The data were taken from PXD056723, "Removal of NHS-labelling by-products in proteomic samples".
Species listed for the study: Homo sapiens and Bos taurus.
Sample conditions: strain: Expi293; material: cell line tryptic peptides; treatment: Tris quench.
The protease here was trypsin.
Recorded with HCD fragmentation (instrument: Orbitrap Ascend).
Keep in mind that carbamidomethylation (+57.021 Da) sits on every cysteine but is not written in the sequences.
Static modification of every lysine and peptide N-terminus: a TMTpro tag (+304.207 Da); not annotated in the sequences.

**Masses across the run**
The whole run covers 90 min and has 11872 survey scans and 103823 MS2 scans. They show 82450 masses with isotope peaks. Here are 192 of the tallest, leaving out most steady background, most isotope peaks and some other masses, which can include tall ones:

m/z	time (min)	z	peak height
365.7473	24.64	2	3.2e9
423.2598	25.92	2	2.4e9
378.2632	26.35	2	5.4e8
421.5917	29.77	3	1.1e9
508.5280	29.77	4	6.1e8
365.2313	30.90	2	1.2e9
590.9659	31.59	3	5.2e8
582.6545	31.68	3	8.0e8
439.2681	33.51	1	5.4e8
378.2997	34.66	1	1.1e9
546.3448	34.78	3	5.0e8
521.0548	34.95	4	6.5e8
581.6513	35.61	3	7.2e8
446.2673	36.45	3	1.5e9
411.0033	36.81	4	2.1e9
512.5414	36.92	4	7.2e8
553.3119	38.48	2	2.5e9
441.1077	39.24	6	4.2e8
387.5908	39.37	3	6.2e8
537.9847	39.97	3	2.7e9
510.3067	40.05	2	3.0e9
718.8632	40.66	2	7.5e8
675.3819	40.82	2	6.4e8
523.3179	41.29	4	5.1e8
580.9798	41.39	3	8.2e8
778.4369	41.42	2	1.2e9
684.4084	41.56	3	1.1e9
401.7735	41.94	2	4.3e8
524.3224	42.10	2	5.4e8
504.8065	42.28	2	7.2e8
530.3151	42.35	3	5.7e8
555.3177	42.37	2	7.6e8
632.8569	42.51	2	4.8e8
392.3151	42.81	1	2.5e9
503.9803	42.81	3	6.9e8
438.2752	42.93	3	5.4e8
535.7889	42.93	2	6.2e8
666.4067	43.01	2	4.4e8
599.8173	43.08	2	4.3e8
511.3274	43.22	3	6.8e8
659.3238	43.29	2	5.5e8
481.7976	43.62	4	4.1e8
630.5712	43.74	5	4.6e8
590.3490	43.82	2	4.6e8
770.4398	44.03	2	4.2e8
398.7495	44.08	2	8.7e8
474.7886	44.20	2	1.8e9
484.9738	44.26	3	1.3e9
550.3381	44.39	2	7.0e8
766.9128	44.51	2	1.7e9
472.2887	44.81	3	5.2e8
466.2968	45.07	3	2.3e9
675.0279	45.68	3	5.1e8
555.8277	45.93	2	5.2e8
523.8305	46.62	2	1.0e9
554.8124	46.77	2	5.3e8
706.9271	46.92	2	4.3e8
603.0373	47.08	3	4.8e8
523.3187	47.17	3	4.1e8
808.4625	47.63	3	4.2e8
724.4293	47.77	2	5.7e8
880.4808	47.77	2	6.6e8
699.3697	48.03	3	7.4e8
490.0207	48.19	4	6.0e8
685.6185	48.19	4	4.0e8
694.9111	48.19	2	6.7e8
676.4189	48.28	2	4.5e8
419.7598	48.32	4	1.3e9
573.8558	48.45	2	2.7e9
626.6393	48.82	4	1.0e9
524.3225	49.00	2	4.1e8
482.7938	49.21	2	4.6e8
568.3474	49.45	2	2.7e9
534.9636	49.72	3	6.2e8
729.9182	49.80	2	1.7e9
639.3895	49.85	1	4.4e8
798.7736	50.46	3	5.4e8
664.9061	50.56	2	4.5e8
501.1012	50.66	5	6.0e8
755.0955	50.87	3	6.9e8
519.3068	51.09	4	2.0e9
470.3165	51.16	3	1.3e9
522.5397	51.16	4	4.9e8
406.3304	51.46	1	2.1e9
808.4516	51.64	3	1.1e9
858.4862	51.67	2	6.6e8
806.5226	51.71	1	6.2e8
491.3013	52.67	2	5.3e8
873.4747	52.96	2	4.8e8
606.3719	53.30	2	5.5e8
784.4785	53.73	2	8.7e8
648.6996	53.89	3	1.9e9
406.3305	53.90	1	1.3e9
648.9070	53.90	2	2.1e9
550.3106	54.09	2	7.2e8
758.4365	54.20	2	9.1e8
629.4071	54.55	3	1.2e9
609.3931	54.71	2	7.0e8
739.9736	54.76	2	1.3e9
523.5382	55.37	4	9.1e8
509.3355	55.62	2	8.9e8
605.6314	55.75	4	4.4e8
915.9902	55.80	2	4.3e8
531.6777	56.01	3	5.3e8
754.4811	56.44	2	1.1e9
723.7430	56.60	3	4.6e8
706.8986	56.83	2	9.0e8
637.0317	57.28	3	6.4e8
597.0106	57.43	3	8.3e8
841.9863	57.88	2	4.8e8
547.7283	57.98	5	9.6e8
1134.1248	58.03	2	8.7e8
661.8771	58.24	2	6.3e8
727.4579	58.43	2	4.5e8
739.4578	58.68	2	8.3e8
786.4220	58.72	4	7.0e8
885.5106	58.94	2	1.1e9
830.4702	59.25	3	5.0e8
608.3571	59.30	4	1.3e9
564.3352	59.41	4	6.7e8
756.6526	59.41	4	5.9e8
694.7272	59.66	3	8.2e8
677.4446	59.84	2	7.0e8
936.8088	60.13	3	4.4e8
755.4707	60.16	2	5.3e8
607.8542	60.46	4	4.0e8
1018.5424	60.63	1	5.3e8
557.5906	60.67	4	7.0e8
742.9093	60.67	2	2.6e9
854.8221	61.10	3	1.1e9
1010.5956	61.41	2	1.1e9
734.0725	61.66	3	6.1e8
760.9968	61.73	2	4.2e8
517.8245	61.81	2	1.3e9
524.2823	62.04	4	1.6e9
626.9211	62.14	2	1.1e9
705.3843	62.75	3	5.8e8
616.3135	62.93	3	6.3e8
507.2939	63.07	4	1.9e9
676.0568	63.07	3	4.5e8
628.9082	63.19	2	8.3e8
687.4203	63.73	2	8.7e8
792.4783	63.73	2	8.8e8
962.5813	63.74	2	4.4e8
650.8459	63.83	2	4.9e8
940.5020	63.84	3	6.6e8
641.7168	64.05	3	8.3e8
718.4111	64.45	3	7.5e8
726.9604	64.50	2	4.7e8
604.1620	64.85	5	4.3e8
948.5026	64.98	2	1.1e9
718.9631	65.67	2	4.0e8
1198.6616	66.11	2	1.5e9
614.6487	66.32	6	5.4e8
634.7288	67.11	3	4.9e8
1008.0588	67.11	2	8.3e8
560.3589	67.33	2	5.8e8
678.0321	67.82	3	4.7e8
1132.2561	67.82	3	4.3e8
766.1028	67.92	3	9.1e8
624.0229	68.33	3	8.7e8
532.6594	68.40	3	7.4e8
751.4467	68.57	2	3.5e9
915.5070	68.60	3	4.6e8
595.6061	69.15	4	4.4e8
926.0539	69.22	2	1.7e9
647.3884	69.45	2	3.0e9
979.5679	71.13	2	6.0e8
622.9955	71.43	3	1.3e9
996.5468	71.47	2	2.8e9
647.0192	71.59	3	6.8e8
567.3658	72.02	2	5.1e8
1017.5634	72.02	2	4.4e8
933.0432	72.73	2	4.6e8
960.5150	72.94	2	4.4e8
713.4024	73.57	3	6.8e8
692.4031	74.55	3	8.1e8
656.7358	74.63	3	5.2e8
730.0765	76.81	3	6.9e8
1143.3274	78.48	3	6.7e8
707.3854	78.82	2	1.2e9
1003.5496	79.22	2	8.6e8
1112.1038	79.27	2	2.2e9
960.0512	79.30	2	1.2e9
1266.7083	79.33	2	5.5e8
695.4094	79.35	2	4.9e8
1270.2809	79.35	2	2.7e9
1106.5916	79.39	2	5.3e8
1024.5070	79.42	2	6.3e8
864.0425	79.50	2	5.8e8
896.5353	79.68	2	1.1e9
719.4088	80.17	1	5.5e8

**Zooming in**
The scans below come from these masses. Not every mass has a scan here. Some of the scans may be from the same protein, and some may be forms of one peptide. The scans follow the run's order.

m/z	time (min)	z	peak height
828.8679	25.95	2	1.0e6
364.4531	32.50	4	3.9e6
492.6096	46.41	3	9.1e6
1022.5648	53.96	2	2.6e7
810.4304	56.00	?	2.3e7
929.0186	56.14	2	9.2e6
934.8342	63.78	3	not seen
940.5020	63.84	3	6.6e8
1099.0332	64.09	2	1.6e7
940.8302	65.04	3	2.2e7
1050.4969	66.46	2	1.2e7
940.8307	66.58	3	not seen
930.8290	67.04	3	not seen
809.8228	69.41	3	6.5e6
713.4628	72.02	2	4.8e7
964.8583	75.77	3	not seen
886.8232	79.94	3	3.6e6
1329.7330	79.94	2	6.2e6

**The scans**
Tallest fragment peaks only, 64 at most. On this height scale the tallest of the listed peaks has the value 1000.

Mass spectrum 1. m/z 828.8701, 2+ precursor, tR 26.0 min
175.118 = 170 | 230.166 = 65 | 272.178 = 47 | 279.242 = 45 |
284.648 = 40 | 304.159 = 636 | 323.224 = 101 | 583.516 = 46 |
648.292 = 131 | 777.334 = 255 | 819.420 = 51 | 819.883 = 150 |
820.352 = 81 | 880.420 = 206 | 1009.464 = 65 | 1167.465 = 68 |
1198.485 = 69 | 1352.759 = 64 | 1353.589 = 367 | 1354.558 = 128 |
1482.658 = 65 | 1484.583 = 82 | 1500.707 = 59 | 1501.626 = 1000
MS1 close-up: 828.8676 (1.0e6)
First choice: GQGSMDEGTADER
Chance of being right: 90%
Runners-up: none
Matched peaks: y1 = 175.118; y2 = 304.159; y6 = 648.292; y7 = 777.334; prec-H2O²⁺ = 819.883; prec-NH3²⁺ = 820.352; b6 = 880.420; b7 = 1009.464; y11 = 1167.465; b11 = 1353.589; b12 = 1482.658

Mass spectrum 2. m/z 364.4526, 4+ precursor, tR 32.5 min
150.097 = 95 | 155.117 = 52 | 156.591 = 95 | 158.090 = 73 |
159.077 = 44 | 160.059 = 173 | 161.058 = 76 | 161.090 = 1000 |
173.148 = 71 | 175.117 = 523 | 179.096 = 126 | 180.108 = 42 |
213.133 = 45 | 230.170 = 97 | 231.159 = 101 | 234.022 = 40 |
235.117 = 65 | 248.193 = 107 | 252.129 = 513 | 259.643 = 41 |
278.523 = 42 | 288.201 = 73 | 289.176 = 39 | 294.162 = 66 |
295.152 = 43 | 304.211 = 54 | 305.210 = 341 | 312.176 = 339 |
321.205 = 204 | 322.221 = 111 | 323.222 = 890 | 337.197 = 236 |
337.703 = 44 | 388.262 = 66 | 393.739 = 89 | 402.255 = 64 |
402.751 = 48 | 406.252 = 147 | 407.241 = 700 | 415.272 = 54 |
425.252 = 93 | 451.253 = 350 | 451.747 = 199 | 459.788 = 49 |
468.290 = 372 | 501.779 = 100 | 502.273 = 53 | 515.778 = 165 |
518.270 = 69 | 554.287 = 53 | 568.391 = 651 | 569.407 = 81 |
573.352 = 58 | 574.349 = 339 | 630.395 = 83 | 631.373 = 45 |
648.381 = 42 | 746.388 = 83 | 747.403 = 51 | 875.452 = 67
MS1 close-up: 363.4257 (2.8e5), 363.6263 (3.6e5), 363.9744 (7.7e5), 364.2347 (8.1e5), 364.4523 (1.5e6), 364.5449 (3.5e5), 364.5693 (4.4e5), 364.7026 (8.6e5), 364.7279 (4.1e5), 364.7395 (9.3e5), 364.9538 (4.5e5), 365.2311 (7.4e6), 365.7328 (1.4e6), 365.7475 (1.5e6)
First choice: RPDLDEIHR
Chance of being right: 99%
Runners-up: none
Matched peaks: y2²⁺ = 156.591; y1-NH3 = 158.090; y1 = 175.117; y3²⁺ = 213.133; b1²⁺ = 231.159; y2-H2O = 294.162; y2-NH3 = 295.152; tag ion = 305.210; y2 = 312.176; b3²⁺ = 337.197; b4²⁺ = 393.739; b5²⁺ = 451.253; b6²⁺ = 515.778

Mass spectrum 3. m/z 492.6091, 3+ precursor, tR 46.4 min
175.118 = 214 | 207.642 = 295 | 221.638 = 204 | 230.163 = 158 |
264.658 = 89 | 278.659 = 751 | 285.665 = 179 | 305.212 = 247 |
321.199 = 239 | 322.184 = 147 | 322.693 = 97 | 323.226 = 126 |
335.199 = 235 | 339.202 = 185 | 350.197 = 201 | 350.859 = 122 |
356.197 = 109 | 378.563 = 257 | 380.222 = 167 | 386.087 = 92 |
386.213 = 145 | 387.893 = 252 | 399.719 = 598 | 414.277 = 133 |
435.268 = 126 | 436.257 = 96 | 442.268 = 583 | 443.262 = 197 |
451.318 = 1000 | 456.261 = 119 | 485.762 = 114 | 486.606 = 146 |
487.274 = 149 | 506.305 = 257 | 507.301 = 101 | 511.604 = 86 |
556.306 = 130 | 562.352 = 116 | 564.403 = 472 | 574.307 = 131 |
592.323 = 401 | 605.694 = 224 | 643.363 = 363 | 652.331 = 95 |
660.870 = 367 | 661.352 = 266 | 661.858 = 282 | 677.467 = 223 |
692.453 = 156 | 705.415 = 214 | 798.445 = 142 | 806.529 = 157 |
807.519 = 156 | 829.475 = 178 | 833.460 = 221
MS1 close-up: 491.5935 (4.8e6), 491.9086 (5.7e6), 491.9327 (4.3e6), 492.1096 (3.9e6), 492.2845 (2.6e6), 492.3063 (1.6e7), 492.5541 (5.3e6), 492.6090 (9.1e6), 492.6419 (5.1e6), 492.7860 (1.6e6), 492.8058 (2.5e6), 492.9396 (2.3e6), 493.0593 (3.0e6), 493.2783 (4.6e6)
First choice: EGTLQHAFLR
Chance of being right: 99%
Runners-up: none
Matched peaks: y1 = 175.118; tag ion = 305.212; y5²⁺ = 322.184; y6²⁺ = 386.213; y3 = 435.268; b6²⁺ = 485.762; prec-H2O³⁺ = 486.606; y4 = 506.305; b3-H2O = 574.307; b3 = 592.323; y5 = 643.363; b4 = 705.415; b5 = 833.460

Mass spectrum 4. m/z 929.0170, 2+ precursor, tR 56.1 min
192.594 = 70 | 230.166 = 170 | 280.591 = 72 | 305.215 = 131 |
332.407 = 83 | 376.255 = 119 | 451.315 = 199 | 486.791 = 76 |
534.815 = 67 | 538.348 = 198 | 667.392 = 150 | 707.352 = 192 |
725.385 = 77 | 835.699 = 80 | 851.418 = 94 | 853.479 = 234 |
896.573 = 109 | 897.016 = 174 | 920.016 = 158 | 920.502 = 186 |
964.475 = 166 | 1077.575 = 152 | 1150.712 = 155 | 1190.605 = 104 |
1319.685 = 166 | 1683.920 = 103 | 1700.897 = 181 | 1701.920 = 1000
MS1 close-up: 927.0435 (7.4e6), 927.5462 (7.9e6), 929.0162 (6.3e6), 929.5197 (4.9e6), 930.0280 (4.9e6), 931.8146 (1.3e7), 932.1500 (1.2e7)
First choice: AESDGSLLLESK
Chance of being right: 99%
Runners-up: none
Matched peaks: tag ion = 305.215; b1 = 376.255; y1 = 451.315; y2 = 538.348; y3 = 667.392; b4 = 707.352; b6 = 851.418; prec-H2O²⁺ = 920.016; prec-NH3²⁺ = 920.502; b7 = 964.475; b8 = 1077.575; y8 = 1150.712; b10 = 1319.685

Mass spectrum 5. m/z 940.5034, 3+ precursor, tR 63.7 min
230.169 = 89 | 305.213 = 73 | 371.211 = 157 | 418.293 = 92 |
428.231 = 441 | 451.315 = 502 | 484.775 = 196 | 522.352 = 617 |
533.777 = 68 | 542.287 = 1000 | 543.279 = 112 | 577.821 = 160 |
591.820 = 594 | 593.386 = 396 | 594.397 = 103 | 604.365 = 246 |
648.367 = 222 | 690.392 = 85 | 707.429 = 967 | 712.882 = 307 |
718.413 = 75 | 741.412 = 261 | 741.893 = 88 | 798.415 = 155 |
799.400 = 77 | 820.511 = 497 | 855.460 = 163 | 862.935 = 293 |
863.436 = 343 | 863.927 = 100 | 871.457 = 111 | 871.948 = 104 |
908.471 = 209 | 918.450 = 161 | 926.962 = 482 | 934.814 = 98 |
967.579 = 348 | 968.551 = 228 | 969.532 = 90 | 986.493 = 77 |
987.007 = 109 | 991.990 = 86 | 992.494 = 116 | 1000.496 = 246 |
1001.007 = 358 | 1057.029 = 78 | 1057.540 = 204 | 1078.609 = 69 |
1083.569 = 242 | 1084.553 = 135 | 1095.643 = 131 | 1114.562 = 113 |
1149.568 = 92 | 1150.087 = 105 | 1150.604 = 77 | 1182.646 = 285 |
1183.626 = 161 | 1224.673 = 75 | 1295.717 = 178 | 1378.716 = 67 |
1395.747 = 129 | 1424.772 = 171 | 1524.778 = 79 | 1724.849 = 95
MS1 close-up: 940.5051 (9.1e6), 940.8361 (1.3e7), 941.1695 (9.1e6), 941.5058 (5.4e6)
First choice: LGEHNIDVLEGNEQFINAAK
Chance of being right: 99%
Runners-up: none
Matched peaks: tag ion = 305.213; b4²⁺ = 371.211; b1 = 418.293; b5²⁺ = 428.231; y1 = 451.315; b6²⁺ = 484.775; y2 = 522.352; b7-NH3²⁺ = 533.777; b7²⁺ = 542.287; b8²⁺ = 591.820; y3 = 593.386; b3 = 604.365; b9²⁺ = 648.367; y4-NH3 = 690.392; y4 = 707.429; b10²⁺ = 712.882; b4 = 741.412; b12²⁺ = 798.415; y5 = 820.511; b5 = 855.460; b13²⁺ = 862.935; b13²⁺ 13C = 863.436; b14-NH3²⁺ = 918.450; b14²⁺ = 926.962; prec-NH3³⁺ = 934.814; y6 = 967.579; b6 = 968.551; b15-NH3²⁺ = 991.990; b15-NH3²⁺ 13C = 992.494; b15²⁺ = 1000.496; b16²⁺ = 1057.029; y7-NH3 = 1078.609; b7 = 1083.569; y7 = 1095.643; b18²⁺ = 1149.568; b8 = 1182.646; y8 = 1224.673; b9 = 1295.717; y10-NH3 = 1378.716; y10 = 1395.747; b10 = 1424.772; y11 = 1524.778; b13 = 1724.849

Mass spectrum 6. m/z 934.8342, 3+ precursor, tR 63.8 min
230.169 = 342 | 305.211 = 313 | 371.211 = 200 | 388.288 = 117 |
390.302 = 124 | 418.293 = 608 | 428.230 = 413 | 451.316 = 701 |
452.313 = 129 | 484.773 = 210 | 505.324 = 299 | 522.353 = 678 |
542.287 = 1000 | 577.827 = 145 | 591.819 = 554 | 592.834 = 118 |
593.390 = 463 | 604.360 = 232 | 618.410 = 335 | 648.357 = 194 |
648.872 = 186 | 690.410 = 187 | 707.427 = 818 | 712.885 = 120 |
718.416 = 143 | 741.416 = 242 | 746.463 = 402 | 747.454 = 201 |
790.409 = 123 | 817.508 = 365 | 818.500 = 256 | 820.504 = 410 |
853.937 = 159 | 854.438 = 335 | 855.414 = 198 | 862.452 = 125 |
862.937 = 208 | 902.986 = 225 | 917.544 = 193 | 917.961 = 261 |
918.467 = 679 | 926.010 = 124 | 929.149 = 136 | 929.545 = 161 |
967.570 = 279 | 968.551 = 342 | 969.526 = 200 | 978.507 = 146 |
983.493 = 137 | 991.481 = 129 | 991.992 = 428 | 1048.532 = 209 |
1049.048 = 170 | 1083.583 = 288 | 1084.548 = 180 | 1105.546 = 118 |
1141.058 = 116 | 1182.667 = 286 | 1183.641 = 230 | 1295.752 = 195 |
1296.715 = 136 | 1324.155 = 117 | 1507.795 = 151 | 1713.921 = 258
First choice: LGEHNIDVLEGNEQ(-nh3)FINAAK
Chance of being right: 35%
Runners-up: none
Matched peaks: tag ion = 305.211; b4²⁺ = 371.211; a1 = 390.302; b1 = 418.293; b5²⁺ = 428.230; y1 = 451.316; b6²⁺ = 484.773; y2-NH3 = 505.324; y2 = 522.353; b7²⁺ = 542.287; b8²⁺ = 591.819; y3 = 593.390; b3 = 604.360; b9²⁺ = 648.357; y4-NH3 = 690.410; y4 = 707.427; b10²⁺ = 712.885; b4 = 741.416; y5 = 820.504; b13-H2O²⁺ = 853.937; b13-NH3²⁺ = 854.438; b13²⁺ = 862.937; y14²⁺ = 917.961; b14²⁺ = 918.467; prec-NH3³⁺ = 929.149; y6 = 967.570; b6 = 968.551; b15-NH3²⁺ = 983.493; b15²⁺ = 991.992; b16²⁺ = 1048.532; b7 = 1083.583; b17²⁺ = 1105.546; b18²⁺ = 1141.058; b8 = 1182.667; b9 = 1295.752; y11 = 1507.795

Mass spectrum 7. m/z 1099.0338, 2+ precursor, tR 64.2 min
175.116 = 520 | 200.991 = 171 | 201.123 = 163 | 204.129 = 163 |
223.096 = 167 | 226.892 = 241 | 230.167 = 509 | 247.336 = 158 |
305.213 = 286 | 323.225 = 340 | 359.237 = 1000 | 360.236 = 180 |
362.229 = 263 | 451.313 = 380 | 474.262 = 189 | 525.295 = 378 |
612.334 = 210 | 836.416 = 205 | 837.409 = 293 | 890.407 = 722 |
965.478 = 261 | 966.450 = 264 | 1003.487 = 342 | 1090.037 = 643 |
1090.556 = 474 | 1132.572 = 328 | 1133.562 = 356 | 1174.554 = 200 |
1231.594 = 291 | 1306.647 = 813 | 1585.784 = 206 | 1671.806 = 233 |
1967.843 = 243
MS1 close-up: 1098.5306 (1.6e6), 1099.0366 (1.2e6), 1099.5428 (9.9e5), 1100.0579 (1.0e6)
First choice: GYSYDLEVEQAYDLAR with an M+1 precursor
Chance of being right: 90%
Runners-up: none
Matched peaks: y1 = 175.116; tag ion = 305.213; y3 = 359.237; b1 = 362.229; y4 = 474.262; b2 = 525.295; b3 = 612.334; y7 = 836.416; b5 = 890.407; y8 = 965.478; b6 = 1003.487; prec-NH3²⁺ = 1090.037; b8 = 1231.594; y11 = 1306.647; y14 = 1671.806

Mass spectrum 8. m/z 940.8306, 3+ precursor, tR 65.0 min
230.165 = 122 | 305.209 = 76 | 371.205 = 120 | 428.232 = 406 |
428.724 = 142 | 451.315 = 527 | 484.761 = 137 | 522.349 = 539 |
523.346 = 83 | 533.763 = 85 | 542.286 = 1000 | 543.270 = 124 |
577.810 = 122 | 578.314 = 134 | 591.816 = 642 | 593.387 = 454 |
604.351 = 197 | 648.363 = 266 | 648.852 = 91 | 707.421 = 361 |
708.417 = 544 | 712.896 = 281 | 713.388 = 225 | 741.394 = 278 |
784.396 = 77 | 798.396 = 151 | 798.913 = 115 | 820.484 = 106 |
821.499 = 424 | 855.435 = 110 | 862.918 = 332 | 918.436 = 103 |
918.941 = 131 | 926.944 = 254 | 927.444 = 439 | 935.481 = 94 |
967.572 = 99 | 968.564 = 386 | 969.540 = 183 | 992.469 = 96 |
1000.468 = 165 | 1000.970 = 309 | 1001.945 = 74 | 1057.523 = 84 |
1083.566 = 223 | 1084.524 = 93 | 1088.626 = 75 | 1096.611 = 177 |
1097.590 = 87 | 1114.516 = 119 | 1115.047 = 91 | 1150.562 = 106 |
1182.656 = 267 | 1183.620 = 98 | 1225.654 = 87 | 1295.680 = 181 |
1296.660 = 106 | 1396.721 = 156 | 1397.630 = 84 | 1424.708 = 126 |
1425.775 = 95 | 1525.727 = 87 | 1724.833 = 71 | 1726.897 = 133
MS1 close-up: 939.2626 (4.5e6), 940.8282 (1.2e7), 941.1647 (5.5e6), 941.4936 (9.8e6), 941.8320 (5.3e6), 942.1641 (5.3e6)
Compared with scan 5, this peptide measures about 0.98 Da heavier. The peaks in common include scan 5's b8²⁺, b9²⁺, b10²⁺, b13, b13²⁺, y1, y2 and y3. Shifted by that mass: that scan's y4 to 708.417, y5 to 821.499, y6 to 968.564, y7 to 1096.611, y8 to 1225.654.
First choice: LGEHNIDVLEGNEQFIN(deam)AAK
Chance of being right: 95%
Runners-up: none
Matched peaks: tag ion = 305.209; b4²⁺ = 371.205; b5²⁺ = 428.232; y1 = 451.315; y2 = 522.349; b7-NH3²⁺ = 533.763; b7²⁺ = 542.286; b8²⁺ = 591.816; y3 = 593.387; b3 = 604.351; b9²⁺ = 648.363; y4 = 708.417; b10²⁺ = 712.896; b11²⁺ = 741.394; y5 = 821.499; b13²⁺ = 862.918; b14-NH3²⁺ = 918.436; b14-NH3²⁺ 13C = 918.941; y6 = 968.564; b7 = 1083.566; y7 = 1096.611; b8 = 1182.656; y8 = 1225.654; y10 = 1396.721; b13 = 1724.833

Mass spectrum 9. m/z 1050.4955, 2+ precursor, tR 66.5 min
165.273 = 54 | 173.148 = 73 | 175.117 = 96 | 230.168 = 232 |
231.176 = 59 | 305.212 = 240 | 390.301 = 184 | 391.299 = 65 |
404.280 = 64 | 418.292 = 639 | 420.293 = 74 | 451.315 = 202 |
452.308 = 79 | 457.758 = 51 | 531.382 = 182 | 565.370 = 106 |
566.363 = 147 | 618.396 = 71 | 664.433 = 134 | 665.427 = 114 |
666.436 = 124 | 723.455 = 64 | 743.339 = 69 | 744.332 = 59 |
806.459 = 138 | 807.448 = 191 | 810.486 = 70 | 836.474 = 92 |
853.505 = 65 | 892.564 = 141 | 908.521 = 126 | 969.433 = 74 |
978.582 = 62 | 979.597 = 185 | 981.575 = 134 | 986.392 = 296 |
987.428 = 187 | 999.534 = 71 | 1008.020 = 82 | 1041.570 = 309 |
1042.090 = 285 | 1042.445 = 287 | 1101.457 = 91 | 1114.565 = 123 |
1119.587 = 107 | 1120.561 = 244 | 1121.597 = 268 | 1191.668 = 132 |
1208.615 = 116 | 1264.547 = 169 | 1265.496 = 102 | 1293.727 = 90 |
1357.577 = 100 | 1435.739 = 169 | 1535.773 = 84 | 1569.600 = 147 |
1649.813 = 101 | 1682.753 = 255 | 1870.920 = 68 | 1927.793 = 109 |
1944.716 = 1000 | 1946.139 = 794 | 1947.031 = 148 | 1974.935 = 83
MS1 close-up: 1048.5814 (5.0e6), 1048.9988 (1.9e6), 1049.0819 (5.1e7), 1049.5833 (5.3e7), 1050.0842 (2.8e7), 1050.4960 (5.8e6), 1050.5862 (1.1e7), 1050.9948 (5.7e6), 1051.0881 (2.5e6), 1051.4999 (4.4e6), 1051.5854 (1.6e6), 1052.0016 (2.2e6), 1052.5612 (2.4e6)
First choice: unassigned

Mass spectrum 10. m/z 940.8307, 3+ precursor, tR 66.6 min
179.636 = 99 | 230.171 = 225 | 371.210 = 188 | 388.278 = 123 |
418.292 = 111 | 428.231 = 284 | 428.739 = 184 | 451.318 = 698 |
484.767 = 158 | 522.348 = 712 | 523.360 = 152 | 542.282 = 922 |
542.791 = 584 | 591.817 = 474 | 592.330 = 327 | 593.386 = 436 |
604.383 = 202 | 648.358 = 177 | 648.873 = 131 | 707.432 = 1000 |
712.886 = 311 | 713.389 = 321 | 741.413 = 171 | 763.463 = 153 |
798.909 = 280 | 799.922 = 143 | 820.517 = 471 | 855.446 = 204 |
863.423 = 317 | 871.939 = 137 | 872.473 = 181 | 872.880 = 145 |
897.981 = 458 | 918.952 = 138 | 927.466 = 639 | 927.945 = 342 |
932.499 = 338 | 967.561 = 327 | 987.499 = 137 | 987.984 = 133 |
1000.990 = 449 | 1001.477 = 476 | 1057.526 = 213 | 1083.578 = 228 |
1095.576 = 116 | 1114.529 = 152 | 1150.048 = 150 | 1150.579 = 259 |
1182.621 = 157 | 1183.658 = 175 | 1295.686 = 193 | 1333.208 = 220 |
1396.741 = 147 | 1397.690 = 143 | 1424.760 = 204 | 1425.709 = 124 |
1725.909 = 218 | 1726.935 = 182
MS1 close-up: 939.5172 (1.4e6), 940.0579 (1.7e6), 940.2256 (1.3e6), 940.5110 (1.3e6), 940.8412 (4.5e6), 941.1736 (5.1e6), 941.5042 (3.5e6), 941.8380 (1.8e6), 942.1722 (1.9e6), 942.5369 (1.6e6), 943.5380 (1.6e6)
Same precursor as scan 8, but 2 min later. A modification may sit on another residue here, which would move the fragments between the two sites. Shared peaks include that scan's b7²⁺, b8²⁺, b9²⁺, b10²⁺, y1, y2, y3 and y10.
First choice: LGEHNIDVLEGN(deam)EQFINAAK
Chance of being right: 95%
Runners-up: none
Matched peaks: b4²⁺ = 371.210; b1 = 418.292; b5²⁺ = 428.231; y1 = 451.318; b6²⁺ = 484.767; y2 = 522.348; b7²⁺ = 542.282; b8²⁺ = 591.817; y3 = 593.386; b9²⁺ = 648.358; y4 = 707.432; b10²⁺ = 712.886; b10²⁺ 13C = 713.389; b4 = 741.413; b12²⁺ = 798.909; y5 = 820.517; b5 = 855.446; b13²⁺ = 863.423; b14-NH3²⁺ = 918.952; b14²⁺ = 927.466; y6 = 967.561; b15²⁺ = 1000.990; b16²⁺ = 1057.526; b7 = 1083.578; b17²⁺ = 1114.529; b18²⁺ = 1150.048; b8 = 1182.621; y10 = 1396.741; b10 = 1424.760

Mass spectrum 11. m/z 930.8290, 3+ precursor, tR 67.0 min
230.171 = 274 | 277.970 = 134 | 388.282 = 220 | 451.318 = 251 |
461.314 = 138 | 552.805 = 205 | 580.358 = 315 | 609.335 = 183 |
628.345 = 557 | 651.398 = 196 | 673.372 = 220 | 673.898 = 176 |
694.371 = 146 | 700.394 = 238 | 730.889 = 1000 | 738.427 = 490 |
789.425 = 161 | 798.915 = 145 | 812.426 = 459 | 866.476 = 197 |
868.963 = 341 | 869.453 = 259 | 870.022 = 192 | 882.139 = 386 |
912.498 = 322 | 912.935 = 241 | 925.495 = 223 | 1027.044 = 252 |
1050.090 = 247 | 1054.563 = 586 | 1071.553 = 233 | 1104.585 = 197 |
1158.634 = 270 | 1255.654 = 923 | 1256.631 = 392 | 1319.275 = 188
First choice: RMEAQALLQDYISTQSAKE
Chance of being right: 99%
Runners-up: none
Matched peaks: b1 = 461.314; b7²⁺ = 552.805; y2 = 580.358; y3 = 651.398; b9²⁺ = 673.372; b10²⁺ = 730.889; y4 = 738.427; b11²⁺ = 812.426; y5 = 866.476; b12²⁺ = 868.963; b13²⁺ = 912.498; b15²⁺ = 1027.044; y7 = 1054.563

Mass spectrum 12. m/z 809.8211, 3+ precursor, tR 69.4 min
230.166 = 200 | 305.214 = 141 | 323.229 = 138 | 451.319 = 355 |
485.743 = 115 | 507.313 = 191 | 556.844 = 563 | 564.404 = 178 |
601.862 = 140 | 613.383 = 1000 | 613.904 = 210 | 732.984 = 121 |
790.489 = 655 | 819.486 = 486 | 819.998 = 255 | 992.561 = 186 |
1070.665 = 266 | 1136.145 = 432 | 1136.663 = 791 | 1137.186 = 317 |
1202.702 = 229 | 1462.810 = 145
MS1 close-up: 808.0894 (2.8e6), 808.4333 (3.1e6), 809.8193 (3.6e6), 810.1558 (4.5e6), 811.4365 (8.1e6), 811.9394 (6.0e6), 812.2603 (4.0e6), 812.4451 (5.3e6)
First choice: FKEVIPISDPELK
Chance of being right: 99%
Runners-up: none
Matched peaks: tag ion = 305.214; y1 = 451.319; b3²⁺ = 507.313; b4²⁺ = 556.844; y2 = 564.404; y8²⁺ = 601.862; b5²⁺ = 613.383; y4 = 790.489; b9²⁺ = 819.486; y6 = 992.561; y8 = 1202.702

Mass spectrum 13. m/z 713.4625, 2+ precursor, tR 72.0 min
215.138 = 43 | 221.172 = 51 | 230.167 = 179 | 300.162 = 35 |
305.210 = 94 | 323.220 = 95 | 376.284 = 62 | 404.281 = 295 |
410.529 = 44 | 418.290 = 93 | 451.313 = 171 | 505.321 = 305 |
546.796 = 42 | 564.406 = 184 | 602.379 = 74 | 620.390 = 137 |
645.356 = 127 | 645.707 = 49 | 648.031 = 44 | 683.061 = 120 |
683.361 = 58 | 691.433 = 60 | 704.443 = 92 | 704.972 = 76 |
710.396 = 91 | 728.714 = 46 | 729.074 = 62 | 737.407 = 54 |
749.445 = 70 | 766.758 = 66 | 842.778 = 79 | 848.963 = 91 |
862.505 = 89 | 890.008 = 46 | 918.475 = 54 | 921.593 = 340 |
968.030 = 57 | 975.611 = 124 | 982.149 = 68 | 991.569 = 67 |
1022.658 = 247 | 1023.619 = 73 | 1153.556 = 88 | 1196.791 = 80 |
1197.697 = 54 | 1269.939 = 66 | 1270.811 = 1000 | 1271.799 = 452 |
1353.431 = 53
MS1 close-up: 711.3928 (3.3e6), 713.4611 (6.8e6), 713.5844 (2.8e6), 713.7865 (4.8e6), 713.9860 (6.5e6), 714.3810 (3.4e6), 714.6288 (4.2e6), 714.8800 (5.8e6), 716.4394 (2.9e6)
First choice: VTPFILK
Chance of being right: 99%
Runners-up: none
Matched peaks: tag ion = 305.210; a1 = 376.284; b1 = 404.281; y1 = 451.313; b2 = 505.321; y2 = 564.406; b3 = 602.379; b4 = 749.445; y5 = 921.593; b6 = 975.611; y6 = 1022.658

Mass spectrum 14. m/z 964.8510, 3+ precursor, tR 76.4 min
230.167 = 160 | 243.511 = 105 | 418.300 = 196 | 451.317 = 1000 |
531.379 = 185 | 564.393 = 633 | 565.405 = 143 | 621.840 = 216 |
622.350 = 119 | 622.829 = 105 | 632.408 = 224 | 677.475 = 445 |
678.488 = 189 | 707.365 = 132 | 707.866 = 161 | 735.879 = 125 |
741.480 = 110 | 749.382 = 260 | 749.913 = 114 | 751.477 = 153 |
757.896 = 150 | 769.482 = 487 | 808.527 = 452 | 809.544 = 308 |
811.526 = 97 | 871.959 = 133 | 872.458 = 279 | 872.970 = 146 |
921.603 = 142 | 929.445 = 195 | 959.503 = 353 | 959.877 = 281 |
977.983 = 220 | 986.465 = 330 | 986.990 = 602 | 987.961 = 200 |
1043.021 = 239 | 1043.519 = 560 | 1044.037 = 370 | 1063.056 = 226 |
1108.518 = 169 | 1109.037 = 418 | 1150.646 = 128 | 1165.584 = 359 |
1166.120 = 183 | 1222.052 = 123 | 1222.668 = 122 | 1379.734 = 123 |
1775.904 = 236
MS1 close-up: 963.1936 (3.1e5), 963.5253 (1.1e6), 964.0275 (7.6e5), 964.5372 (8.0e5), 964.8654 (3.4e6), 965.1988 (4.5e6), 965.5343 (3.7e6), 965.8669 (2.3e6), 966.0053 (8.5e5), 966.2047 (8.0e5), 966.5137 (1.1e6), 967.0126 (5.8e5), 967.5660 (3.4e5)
First choice: IITHPNFN(deam)GNTLDNDIMLIK
Chance of being right: 90%
Runners-up: IITHPN(deam)FNGNTLDNDIMLIK (prob. 10%)
Matched peaks under the best match: b1 = 418.300; y1 = 451.317; b2 = 531.379; y2 = 564.393; b8²⁺ = 621.840; y3 = 677.475; b10²⁺ = 707.365; b10²⁺ 13C = 707.866; b11-NH3²⁺ = 749.382; b4-H2O = 751.477; b11²⁺ = 757.896; b4 = 769.482; y4 = 808.527; b13²⁺ = 871.959; y5 = 921.603; b15-NH3²⁺ = 977.983; b15²⁺ = 986.465; b16²⁺ = 1043.021; b16²⁺ 13C = 1043.519

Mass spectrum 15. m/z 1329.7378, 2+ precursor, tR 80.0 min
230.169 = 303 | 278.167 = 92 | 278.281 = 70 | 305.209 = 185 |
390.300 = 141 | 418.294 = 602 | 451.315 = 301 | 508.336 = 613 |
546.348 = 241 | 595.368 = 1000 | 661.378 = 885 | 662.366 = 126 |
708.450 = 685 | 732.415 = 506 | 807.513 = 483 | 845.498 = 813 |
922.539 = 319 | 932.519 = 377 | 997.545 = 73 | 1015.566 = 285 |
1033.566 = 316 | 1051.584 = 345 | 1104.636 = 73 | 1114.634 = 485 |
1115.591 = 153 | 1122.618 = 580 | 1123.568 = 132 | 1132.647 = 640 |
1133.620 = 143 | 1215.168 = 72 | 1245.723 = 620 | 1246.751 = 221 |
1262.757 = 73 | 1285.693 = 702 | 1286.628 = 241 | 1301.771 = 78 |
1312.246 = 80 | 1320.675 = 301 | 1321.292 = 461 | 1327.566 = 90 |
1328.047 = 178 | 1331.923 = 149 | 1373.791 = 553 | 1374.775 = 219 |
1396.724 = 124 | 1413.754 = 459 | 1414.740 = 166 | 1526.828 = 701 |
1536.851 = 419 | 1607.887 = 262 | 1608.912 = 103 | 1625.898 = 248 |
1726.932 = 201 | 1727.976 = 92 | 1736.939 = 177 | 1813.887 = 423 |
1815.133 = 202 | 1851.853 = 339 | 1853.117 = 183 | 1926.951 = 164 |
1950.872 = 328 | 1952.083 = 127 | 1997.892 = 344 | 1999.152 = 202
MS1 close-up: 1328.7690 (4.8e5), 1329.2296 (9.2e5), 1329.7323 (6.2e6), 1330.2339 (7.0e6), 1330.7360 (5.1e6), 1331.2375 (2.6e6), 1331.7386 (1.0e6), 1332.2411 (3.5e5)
First choice: IQDALSTVLQYAEDVLSGK
Chance of being right: 99%
Runners-up: none
Matched peaks: tag ion = 305.209; a1 = 390.300; b1 = 418.294; y1 = 451.315; y2 = 508.336; b2 = 546.348; y3 = 595.368; b3 = 661.378; y4 = 708.450; b4 = 732.415; y5 = 807.513; b5 = 845.498; y6 = 922.539; b6 = 932.519; b7-H2O = 1015.566; b7 = 1033.566; y7 = 1051.584; y8-H2O = 1104.636; b8-H2O = 1114.634; y8 = 1122.618; b8 = 1132.647; b9 = 1245.723; y9 = 1285.693; b10 = 1373.791; y10-NH3 = 1396.724; y10 = 1413.754; y11 = 1526.828; b11 = 1536.851; b12 = 1607.887; y12 = 1625.898; y13 = 1726.932; b13 = 1736.939

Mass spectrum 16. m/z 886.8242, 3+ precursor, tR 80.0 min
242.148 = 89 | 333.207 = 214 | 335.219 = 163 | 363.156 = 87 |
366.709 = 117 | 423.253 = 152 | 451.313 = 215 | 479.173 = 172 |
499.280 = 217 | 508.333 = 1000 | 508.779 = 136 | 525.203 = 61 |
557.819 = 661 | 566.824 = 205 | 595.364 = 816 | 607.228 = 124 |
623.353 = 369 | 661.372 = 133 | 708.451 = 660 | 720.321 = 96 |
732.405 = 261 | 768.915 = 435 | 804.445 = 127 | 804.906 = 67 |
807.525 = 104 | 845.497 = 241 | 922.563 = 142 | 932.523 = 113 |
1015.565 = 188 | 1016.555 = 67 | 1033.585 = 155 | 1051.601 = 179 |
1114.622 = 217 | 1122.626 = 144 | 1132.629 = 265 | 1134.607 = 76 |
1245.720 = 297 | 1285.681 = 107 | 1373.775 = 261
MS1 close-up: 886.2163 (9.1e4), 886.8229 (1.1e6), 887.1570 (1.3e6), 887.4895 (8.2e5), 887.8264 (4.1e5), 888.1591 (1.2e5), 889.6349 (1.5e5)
The same neutral mass as scan 15, in a different charge state and at about the same time. Shared peaks include that scan's y1, y2, y3, y4, y5, y7, y8 and y9.
First choice: IQDALSTVLQYAEDVLSGK
Chance of being right: 99%
Runners-up: none
Matched peaks: internal-LQ = 242.148; y1 = 451.313; internal-YAED = 479.173; y2 = 508.333; y3 = 595.364; b3 = 661.372; y4 = 708.451; b4 = 732.405; y12-H2O²⁺ = 804.445; y5 = 807.525; b5 = 845.497; y6 = 922.563; b6 = 932.523; b7-H2O = 1015.565; b7-NH3 = 1016.555; b7 = 1033.585; y7 = 1051.601; b8-H2O = 1114.622; y8 = 1122.626; b8 = 1132.629; b9 = 1245.720; y9 = 1285.681; b10 = 1373.775

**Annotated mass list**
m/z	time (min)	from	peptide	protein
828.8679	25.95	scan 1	GQGSMDEGTADER	SCARB2
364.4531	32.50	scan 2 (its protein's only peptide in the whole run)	RPDLDEIHR	ZNF593 (rests on one peptide)
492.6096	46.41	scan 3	EGTLQHAFLR	NCLN
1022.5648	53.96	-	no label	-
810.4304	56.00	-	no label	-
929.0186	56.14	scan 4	AESDGSLLLESK	PPP4R3A (or a close relative)
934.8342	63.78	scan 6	LGEHNIDVLEGNEQ(-nh3)FINAAK (only a guess)	Trypsin (P00761) of Sus scrofa, a contaminant, if the peptide is right
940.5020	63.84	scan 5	LGEHNIDVLEGNEQFINAAK	Trypsin (P00761) of Sus scrofa, a contaminant
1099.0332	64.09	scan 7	GYSYDLEVEQAYDLAR with an M+1 precursor	PSMB5
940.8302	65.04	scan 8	LGEHNIDVLEGNEQFIN(deam)AAK	Trypsin (P00761) of Sus scrofa, a contaminant
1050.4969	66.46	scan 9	no label	-
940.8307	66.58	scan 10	LGEHNIDVLEGN(deam)EQFINAAK	Trypsin (P00761) of Sus scrofa, a contaminant
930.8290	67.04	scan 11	RMEAQALLQDYISTQSAKE	AARSD1
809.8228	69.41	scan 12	FKEVIPISDPELK	PPP4R3A
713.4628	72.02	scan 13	VTPFILK	TOMM5
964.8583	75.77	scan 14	IITHPNFN(deam)GNTLDNDIMLIK (site uncertain)	Trypsin (P00761) of Sus scrofa, a contaminant
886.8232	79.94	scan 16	IQDALSTVLQYAEDVLSGK	EIF3F
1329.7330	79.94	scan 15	IQDALSTVLQYAEDVLSGK	EIF3F

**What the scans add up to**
- Scans 4 and 12: 2 peptides of Serine/threonine-protein phosphatase 4 regulatory subunit 3A (PPP4R3A, Q6IN85). These scans cover residues 44-55 and 246-258 of its 833 residues. 1 of the peptides could also come from a close relative.
- Scans 5, 8, 10 and 14: 2 peptides of Trypsin (P00761, Sus scrofa), a common contaminant. These scans cover residues 58-97 of its 231 residues. Scan 6 may belong here too.